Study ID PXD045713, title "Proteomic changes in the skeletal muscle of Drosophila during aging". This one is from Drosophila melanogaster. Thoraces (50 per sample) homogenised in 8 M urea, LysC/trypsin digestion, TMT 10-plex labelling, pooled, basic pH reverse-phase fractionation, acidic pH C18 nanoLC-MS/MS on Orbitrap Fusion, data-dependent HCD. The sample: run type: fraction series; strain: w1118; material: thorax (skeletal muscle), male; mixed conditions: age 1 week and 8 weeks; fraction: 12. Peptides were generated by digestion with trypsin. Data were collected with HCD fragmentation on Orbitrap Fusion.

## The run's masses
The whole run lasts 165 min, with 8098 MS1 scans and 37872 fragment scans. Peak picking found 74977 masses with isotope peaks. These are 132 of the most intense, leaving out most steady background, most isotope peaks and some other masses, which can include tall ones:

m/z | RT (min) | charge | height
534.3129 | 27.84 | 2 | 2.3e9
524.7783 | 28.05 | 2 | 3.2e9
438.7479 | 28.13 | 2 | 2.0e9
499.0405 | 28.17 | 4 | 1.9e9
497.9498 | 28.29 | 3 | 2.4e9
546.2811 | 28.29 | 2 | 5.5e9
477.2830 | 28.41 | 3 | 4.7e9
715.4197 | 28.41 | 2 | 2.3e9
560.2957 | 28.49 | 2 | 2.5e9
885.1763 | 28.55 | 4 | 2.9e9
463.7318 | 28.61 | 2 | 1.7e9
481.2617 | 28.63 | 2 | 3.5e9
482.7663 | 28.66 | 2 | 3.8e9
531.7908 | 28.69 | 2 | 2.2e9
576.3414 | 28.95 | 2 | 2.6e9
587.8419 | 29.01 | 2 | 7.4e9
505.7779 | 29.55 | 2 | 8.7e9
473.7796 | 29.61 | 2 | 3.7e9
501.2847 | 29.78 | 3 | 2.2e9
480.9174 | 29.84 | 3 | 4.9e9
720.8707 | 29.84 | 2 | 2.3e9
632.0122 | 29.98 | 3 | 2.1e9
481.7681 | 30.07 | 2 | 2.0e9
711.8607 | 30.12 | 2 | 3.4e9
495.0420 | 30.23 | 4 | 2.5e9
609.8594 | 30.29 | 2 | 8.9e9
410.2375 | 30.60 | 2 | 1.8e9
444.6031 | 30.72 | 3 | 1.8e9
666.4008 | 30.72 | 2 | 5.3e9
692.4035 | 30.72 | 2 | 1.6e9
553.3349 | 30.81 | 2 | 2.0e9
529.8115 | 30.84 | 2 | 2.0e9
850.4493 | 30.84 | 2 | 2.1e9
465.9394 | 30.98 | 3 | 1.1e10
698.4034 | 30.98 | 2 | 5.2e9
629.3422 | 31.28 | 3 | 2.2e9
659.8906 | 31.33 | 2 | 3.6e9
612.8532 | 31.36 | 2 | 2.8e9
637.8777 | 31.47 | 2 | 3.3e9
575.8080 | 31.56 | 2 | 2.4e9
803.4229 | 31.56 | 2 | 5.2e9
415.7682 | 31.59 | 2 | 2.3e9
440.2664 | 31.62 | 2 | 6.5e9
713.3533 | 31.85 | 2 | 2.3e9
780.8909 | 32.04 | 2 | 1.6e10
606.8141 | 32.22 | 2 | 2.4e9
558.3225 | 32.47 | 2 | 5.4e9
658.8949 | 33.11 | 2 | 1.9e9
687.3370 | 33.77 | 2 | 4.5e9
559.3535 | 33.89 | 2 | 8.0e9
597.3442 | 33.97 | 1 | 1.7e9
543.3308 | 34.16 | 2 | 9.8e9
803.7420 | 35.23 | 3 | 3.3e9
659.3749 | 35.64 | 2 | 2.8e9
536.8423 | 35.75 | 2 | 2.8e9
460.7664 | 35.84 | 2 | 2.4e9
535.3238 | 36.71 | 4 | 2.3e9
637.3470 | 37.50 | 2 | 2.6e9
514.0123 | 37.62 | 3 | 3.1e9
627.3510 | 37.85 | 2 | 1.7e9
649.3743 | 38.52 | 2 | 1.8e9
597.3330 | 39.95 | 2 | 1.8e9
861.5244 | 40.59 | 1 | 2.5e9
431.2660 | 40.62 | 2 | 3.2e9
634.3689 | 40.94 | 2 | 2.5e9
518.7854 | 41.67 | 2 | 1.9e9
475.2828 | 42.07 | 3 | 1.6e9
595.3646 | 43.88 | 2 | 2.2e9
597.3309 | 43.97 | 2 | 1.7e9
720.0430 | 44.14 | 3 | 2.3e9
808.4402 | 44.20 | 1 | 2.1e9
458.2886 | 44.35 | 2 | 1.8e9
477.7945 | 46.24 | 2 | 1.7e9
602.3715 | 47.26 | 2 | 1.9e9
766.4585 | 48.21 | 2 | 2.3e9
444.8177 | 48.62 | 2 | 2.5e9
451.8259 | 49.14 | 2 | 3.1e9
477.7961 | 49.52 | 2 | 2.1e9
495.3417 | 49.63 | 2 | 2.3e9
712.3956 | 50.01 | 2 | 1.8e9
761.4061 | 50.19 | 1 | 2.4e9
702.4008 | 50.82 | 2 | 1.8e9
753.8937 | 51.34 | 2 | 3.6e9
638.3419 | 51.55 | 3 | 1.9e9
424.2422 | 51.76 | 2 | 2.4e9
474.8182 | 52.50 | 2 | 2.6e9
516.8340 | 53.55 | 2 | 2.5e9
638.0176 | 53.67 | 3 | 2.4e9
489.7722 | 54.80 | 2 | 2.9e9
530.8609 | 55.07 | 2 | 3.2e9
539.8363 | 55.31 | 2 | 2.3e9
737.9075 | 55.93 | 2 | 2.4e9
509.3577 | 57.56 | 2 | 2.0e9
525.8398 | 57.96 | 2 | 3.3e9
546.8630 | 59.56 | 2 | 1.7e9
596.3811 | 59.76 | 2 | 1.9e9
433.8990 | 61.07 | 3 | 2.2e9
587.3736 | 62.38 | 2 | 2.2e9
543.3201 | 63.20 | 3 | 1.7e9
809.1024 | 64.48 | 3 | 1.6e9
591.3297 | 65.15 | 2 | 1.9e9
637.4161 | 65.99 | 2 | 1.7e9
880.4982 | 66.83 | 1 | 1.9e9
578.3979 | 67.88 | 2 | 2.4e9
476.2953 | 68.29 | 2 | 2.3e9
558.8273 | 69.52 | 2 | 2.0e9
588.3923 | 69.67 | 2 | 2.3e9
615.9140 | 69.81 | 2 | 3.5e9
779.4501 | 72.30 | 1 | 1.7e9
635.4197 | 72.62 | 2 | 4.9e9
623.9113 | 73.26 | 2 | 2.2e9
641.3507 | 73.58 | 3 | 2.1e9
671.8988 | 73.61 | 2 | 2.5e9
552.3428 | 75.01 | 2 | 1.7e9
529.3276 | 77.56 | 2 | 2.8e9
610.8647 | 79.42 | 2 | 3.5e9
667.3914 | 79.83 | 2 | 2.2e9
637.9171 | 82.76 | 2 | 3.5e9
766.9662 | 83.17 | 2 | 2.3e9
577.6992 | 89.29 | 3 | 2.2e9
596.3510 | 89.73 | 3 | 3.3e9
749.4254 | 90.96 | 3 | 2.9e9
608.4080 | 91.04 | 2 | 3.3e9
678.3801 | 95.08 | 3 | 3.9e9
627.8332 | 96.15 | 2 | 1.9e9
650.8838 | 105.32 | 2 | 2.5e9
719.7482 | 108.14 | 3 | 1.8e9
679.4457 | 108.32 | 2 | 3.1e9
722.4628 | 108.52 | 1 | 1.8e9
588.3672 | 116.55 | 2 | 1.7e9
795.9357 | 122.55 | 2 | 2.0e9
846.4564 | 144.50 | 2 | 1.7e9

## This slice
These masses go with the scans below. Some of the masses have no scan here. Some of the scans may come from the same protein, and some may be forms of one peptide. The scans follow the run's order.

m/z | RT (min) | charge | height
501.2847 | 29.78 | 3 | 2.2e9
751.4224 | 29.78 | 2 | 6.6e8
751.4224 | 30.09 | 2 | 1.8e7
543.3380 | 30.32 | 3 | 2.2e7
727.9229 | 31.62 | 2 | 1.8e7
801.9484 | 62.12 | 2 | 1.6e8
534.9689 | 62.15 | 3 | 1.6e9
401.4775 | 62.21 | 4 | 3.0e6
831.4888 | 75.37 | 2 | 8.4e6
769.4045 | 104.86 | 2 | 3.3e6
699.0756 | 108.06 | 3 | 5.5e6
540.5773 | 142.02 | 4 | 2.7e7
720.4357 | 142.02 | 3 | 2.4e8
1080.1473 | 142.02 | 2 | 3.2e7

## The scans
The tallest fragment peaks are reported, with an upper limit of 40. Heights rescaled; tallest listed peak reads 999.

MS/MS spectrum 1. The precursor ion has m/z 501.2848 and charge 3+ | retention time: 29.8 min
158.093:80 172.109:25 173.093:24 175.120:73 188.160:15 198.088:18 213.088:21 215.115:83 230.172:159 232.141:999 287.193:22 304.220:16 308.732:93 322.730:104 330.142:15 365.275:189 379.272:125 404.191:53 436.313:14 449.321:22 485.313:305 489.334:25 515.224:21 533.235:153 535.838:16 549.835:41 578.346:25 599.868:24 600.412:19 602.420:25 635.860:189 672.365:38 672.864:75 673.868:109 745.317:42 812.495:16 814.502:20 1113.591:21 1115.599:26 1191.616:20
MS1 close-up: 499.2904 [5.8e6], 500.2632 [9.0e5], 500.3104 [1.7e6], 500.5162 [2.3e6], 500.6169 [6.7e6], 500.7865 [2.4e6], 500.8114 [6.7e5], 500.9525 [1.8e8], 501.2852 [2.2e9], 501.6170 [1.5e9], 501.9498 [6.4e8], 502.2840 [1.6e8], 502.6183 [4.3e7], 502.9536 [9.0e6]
Likeliest peptide: (tmt)-GK(tmt)LPDEGDGR
Conf.: 0.99
Source protein: Bent, isoform I (bt, L0MN91)
Fragment ions: y(1)-NH3 158.093, y(1) 175.120, internal-PD 213.088, y(2)-NH3 215.115, intact tag 230.172, y(2) 232.141, b(1) 287.193, b(2)(2+) 322.730, y(3)-NH3 330.142, b(3)(2+) 379.272, y(4) 404.191, b(5)(2+) 485.313, y(5)-H2O 515.224, y(5) 533.235, b(6)(2+) 549.835, b(7)(2+) 578.346, b(8)(2+) 635.860, y(7) 745.317

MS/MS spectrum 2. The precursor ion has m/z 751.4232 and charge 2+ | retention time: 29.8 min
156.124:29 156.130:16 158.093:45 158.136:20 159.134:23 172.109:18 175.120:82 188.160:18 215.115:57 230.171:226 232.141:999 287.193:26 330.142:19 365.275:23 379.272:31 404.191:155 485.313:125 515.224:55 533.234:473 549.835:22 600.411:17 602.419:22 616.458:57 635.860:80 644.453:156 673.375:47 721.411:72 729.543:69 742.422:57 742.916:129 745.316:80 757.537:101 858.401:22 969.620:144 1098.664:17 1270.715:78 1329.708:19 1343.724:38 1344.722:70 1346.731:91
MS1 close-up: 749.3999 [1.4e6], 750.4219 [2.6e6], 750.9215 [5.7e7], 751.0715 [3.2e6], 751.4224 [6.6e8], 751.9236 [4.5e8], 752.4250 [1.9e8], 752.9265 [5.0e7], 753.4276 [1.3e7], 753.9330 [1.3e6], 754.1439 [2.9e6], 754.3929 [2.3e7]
The same neutral mass as scan 1, at another charge and at about the same time. The peaks in common include that scan's b(5)(2+), b(6)(2+), b(8)(2+), y(1), y(2), y(4), y(5) and y(7).
Likeliest peptide: (tmt)-GK(tmt)LPDEGDGR
Conf.: 0.99
Source protein: Bent, isoform I (bt, L0MN91)
Fragment ions: y(1)-NH3 158.093, y(1) 175.120, y(2)-NH3 215.115, intact tag 230.171, y(2) 232.141, b(1) 287.193, y(3)-NH3 330.142, y(4) 404.191, b(5)(2+) 485.313, y(5)-H2O 515.224, y(5) 533.234, b(6)(2+) 549.835, a(2) 616.458, b(8)(2+) 635.860, b(2) 644.453, a(3) 729.543, prec-H2O(2+) 742.422, prec-NH3(2+) 742.916, y(7) 745.316, b(3) 757.537, y(8) 858.401, b(5) 969.620, b(6) 1098.664, b(8) 1270.715

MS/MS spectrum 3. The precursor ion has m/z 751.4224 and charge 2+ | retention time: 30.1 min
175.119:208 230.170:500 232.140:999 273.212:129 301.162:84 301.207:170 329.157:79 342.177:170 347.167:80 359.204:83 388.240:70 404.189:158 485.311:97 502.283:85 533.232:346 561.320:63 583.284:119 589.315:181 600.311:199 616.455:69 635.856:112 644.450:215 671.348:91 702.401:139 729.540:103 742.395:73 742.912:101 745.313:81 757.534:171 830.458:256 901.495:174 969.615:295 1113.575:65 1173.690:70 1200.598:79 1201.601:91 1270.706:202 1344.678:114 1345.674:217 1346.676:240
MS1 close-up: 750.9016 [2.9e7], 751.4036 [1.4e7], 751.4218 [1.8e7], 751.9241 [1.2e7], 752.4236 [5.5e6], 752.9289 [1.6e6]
The same precursor as scan 2 and at about the same time. The peaks in common include that scan's b(5)(2+), b(8), b(8)(2+), y(1), y(2), y(4), y(5) and y(7).
Likeliest peptide: (tmt)-GK(tmt)LPDEGDGR
Conf.: 0.99
Source protein: Bent, isoform I (bt, L0MN91)
Fragment ions: y(1) 175.119, intact tag 230.170, y(2) 232.140, y(3)-H2O 329.157, y(3) 347.167, y(4) 404.189, b(5)(2+) 485.311, y(5) 533.232, a(2) 616.455, b(8)(2+) 635.856, b(2) 644.450, a(3) 729.540, prec-NH3(2+) 742.912, y(7) 745.313, b(3) 757.534, b(5) 969.615, b(8) 1270.706

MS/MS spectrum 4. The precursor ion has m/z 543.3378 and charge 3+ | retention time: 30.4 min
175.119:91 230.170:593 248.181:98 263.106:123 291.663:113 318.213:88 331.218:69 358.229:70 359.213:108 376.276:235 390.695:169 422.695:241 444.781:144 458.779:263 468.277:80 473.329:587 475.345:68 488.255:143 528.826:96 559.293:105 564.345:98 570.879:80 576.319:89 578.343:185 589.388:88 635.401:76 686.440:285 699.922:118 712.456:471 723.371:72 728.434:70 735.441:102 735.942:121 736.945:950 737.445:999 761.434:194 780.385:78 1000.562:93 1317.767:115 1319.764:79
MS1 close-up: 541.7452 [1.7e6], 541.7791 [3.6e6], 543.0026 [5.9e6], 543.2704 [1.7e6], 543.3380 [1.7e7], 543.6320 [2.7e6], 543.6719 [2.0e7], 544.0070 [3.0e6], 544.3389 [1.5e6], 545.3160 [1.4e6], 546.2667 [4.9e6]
Likeliest peptide: (tmt)-EEAK(tmt)PAAPK(tmt)
Conf.: 0.99
Source protein: Bent, isoform I (bt, L0MN91)
Fragment ions: intact tag 230.170, a(1) 331.218, b(1) 359.213, y(1) 376.276, b(4)(2+) 458.779, y(2) 473.329, b(2) 488.255, b(3) 559.293, y(7)(2+) 570.879, b(7)(2+) 578.343, y(8)(2+) 635.401, y(5) 712.456

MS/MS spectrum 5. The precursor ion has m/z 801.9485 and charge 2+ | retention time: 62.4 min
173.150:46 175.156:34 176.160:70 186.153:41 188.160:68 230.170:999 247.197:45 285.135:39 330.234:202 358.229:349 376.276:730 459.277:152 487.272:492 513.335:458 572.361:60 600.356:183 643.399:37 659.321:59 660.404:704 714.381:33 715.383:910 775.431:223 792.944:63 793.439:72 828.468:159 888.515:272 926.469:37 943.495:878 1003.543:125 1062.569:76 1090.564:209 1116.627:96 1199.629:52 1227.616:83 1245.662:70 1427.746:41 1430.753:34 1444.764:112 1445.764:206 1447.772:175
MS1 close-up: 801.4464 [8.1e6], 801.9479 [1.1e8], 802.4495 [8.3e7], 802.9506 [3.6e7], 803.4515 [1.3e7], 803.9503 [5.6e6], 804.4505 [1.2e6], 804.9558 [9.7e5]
Likeliest peptide: (tmt)-QELDIDFHK(tmt)
Conf.: 0.99
Source protein: Sodium/potassium-transporting ATPase subunit alpha (Atpalpha, P13607)
Fragment ions: intact tag 230.170, internal-FH 285.135, a(1) 330.234, b(1) 358.229, y(1) 376.276, a(2) 459.277, b(2) 487.272, y(2) 513.335, a(3) 572.361, b(3) 600.356, y(3) 660.404, b(4) 715.383, y(4) 775.431, prec-H2O(2+) 792.944, prec-NH3(2+) 793.439, b(5) 828.468, y(5) 888.515, b(6)-NH3 926.469, b(6) 943.495, y(6) 1003.543, a(7) 1062.569, b(7) 1090.564, y(7) 1116.627, a(8) 1199.629, b(8) 1227.616, y(8) 1245.662

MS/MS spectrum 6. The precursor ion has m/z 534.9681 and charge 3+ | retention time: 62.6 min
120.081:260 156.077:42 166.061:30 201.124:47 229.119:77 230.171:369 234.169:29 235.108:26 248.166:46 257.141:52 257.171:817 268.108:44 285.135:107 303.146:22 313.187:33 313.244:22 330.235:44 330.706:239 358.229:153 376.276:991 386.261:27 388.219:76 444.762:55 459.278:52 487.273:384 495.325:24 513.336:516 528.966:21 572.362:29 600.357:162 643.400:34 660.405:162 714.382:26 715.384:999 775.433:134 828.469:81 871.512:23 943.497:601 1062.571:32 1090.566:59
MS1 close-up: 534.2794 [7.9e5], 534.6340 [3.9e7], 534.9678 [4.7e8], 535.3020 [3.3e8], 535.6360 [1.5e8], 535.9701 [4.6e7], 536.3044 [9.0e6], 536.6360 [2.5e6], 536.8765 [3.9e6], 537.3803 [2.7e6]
Same neutral mass as scan 5, in a different charge state and at about the same time. The peaks in common include scan 5's b(4), b(5), b(6), b(7), y(1), y(2), y(3) and y(4).
Likeliest peptide: (tmt)-QELDIDFHK(tmt)
Conf.: 0.99
Source protein: Sodium/potassium-transporting ATPase subunit alpha (Atpalpha, P13607)
Fragment ions: Imm-F 120.081, internal-LD-CO 201.124, internal-LD 229.119, intact tag 230.171, internal-FH-CO 257.141, y(2)(2+) 257.171, internal-FH 285.135, a(1) 330.235, y(3)(2+) 330.706, b(1) 358.229, y(1) 376.276, y(4)(2+) 388.219, y(5)(2+) 444.762, a(2) 459.278, b(2) 487.273, y(2)-H2O 495.325, y(2) 513.336, prec-H2O(3+) 528.966, a(3) 572.362, b(3) 600.357, y(3) 660.405, b(4) 715.384, y(4) 775.433, b(5) 828.469, b(6) 943.497, a(7) 1062.571, b(7) 1090.566

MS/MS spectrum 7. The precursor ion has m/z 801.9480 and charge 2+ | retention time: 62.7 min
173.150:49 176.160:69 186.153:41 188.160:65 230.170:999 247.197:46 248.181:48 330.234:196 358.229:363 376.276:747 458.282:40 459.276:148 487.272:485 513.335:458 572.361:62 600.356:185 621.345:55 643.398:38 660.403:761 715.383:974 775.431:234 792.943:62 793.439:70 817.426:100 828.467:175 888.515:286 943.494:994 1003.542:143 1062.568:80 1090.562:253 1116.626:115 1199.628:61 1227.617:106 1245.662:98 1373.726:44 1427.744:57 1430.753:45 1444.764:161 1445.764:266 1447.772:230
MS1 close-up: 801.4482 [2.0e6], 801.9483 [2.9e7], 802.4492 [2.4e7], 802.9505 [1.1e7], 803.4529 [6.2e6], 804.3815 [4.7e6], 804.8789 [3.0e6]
Same precursor as scan 5 and at about the same time. Recurring here: scan 5's y(1), y(2), y(3), y(4), y(5), y(6), y(7) and y(8).
Likeliest peptide: (tmt)-QELDIDFHK(tmt)
Conf.: 0.99
Source protein: Sodium/potassium-transporting ATPase subunit alpha (Atpalpha, P13607)
Fragment ions: intact tag 230.170, a(1) 330.234, b(1) 358.229, y(1) 376.276, a(2) 459.276, b(2) 487.272, y(2) 513.335, a(3) 572.361, b(3) 600.356, y(3) 660.403, b(4) 715.383, y(4) 775.431, prec-H2O(2+) 792.943, prec-NH3(2+) 793.439, b(5) 828.467, y(5) 888.515, b(6) 943.494, y(6) 1003.542, a(7) 1062.568, b(7) 1090.562, y(7) 1116.626, a(8) 1199.628, b(8) 1227.617, y(8) 1245.662

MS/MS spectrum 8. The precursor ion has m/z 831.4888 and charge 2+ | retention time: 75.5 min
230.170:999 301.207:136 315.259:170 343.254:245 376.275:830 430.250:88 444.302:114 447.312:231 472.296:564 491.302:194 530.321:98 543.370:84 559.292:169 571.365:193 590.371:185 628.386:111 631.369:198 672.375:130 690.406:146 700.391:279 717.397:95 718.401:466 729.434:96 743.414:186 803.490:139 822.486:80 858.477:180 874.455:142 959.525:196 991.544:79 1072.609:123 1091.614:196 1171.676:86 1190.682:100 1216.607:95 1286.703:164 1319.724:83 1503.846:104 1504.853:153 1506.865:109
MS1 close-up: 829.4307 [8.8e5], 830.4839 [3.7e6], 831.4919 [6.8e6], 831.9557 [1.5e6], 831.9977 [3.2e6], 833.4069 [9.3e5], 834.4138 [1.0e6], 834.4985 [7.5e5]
Likeliest peptide: (tmt)-LEVGTETIVDK(tmt)
Conf.: 0.99
Source protein: Hydroxymethylglutaryl-CoA synthase (Hmgs, Q7K4Q9)
Fragment ions: intact tag 230.170, a(1) 315.259, b(1) 343.254, y(1) 376.275, a(2) 444.302, b(2) 472.296, y(2) 491.302, a(3) 543.370, b(3) 571.365, y(3) 590.371, b(4) 628.386, b(5) 729.434, prec-H2O(2+) 822.486, b(6) 858.477, b(7) 959.525, b(8) 1072.609, y(8) 1091.614, b(9) 1171.676, y(9) 1190.682, b(10) 1286.703, y(10) 1319.724

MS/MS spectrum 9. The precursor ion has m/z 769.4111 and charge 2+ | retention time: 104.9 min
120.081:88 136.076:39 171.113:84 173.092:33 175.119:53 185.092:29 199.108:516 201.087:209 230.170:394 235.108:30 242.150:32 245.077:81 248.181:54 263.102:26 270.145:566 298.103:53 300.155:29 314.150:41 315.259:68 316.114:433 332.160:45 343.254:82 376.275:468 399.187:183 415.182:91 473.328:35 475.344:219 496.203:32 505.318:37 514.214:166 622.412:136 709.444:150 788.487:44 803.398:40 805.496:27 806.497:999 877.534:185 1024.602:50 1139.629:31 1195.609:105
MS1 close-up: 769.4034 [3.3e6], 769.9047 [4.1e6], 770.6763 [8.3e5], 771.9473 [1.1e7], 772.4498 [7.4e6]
Likeliest peptide: (ac)-GVAEDFAPSFVK(tmt)
Conf.: 0.99
Source protein: Bent, isoform I (bt, L0MN91)
Fragment ions: Imm-F 120.081, a(2) 171.113, internal-AE-CO 173.092, internal-PS 185.092, b(2) 199.108, internal-AE 201.087, intact tag 230.170, internal-SF 235.108, a(3) 242.150, internal-ED 245.077, internal-DF 263.102, b(3) 270.145, internal-AED-H2O 298.103, internal-VAE 300.155, internal-PSF-H2O 314.150, internal-AED 316.114, internal-PSF 332.160, y(1) 376.275, b(4) 399.187, internal-VAED 415.182, y(2) 475.344, b(5)-H2O 496.203, b(5) 514.214, y(3) 622.412, y(4) 709.444, y(5)-H2O 788.487, y(5) 806.497, y(6) 877.534, y(7) 1024.602, y(8) 1139.629

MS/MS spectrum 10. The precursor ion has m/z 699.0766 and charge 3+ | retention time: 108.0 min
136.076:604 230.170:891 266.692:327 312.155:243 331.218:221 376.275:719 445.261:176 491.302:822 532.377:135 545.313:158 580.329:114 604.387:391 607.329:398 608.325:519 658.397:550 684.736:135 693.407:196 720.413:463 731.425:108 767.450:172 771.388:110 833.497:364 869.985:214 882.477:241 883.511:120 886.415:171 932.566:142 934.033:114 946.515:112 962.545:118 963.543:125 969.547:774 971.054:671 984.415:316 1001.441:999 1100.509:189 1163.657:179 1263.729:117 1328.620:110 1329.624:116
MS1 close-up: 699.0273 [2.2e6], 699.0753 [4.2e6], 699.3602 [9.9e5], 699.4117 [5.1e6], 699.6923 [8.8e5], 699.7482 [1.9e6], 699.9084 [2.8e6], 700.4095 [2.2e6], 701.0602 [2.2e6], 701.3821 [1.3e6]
Likeliest peptide: (tmt)-TFELLVSLSQTDRK(tmt)
Conf.: 0.99
Source protein: Bent, isoform I (bt, L0MN91)
Fragment ions: intact tag 230.170, y(2)(2+) 266.692, b(1) 331.218, y(1) 376.275, y(2) 532.377, b(3) 607.329, prec-NH3(3+) 693.407, b(4) 720.413, y(4)-NH3 731.425, b(5) 833.497, b(6) 932.566, y(6)-NH3 946.515, y(6) 963.543, y(8) 1163.657
Likely co-fragmented peptide: (tmt)-TNYYDDVIDYIDK(tmt) (3+, m/z 699.03): b(2) 445.261, y(2) 491.302, y(3) 604.387, b(3) 608.325, y(4) 767.450, b(4) 771.388, y(5) 882.477, b(5) 886.415, b(6) 1001.441, b(7) 1100.509, b(9) 1328.620

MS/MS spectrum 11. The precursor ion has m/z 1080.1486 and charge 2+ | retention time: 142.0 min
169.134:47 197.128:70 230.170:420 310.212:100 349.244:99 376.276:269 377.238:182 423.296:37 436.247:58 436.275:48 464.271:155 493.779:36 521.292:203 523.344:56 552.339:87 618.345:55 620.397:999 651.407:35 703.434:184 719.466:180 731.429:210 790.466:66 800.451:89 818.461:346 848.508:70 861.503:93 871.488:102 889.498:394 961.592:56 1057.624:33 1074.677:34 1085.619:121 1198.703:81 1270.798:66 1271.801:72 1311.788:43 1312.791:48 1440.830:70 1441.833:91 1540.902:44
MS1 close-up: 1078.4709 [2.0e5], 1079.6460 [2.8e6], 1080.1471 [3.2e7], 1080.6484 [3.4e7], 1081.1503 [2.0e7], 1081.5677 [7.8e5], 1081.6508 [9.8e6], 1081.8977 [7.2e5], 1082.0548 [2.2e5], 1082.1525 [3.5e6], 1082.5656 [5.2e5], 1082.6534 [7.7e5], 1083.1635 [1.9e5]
Likeliest peptide: (tmt)-FSGPISAPVLLEVPFK(tmt)
Conf.: 0.99
Source protein: Bent, isoform I (bt, L0MN91)
Fragment ions: internal-PV-CO 169.134, internal-PV 197.128, intact tag 230.170, internal-PVL 310.212, a(1) 349.244, y(1) 376.276, b(1) 377.238, internal-PVLL 423.296, a(2) 436.275, b(2) 464.271, b(3) 521.292, y(2) 523.344, internal-PVLLE 552.339, b(4) 618.345, y(3) 620.397, internal-PVLLEV 651.407, a(5) 703.434, y(4) 719.466, b(5) 731.429, a(6) 790.466, b(6)-H2O 800.451, b(6) 818.461, y(5) 848.508, a(7) 861.503, b(7)-H2O 871.488, b(7) 889.498, y(6) 961.592, a(9) 1057.624, y(7) 1074.677, b(9) 1085.619, b(10) 1198.703, y(9) 1270.798, y(9) isotope 1271.801, b(11) 1311.788, b(11) isotope 1312.791, b(12) 1440.830, b(12) isotope 1441.833

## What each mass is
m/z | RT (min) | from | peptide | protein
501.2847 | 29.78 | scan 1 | (tmt)-GK(tmt)LPDEGDGR | Bent, isoform I (L0MN91)
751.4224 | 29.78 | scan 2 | (tmt)-GK(tmt)LPDEGDGR | Bent, isoform I (L0MN91)
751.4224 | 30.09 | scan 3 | (tmt)-GK(tmt)LPDEGDGR | Bent, isoform I (L0MN91)
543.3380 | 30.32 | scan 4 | (tmt)-EEAK(tmt)PAAPK(tmt) | Bent, isoform I (L0MN91)
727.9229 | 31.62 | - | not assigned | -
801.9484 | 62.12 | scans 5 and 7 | (tmt)-QELDIDFHK(tmt) | Atpalpha
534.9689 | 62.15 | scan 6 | (tmt)-QELDIDFHK(tmt) | Atpalpha
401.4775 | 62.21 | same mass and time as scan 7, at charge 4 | (tmt)-QELDIDFHK(tmt) | Atpalpha
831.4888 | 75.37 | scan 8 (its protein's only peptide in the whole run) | (tmt)-LEVGTETIVDK(tmt) | Hmgs (rests on one peptide)
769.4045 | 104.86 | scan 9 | (ac)-GVAEDFAPSFVK(tmt) | Bent, isoform I (L0MN91)
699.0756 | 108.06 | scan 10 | (tmt)-TFELLVSLSQTDRK(tmt) | Bent, isoform I (L0MN91)
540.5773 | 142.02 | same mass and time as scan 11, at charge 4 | (tmt)-FSGPISAPVLLEVPFK(tmt) | Bent, isoform I (L0MN91)
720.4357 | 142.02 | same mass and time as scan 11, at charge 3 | (tmt)-FSGPISAPVLLEVPFK(tmt) | Bent, isoform I (L0MN91)
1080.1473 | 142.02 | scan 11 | (tmt)-FSGPISAPVLLEVPFK(tmt) | Bent, isoform I (L0MN91)

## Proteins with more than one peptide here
- Scans 1, 2, 3, 4, 9, 10 and 11: 5 peptides of Bent, isoform I (bt, L0MN91). These scans cover residues 2-13, 765-778, 1114-1122, 1213-1222 and 1946-1961 of its 8866 residues.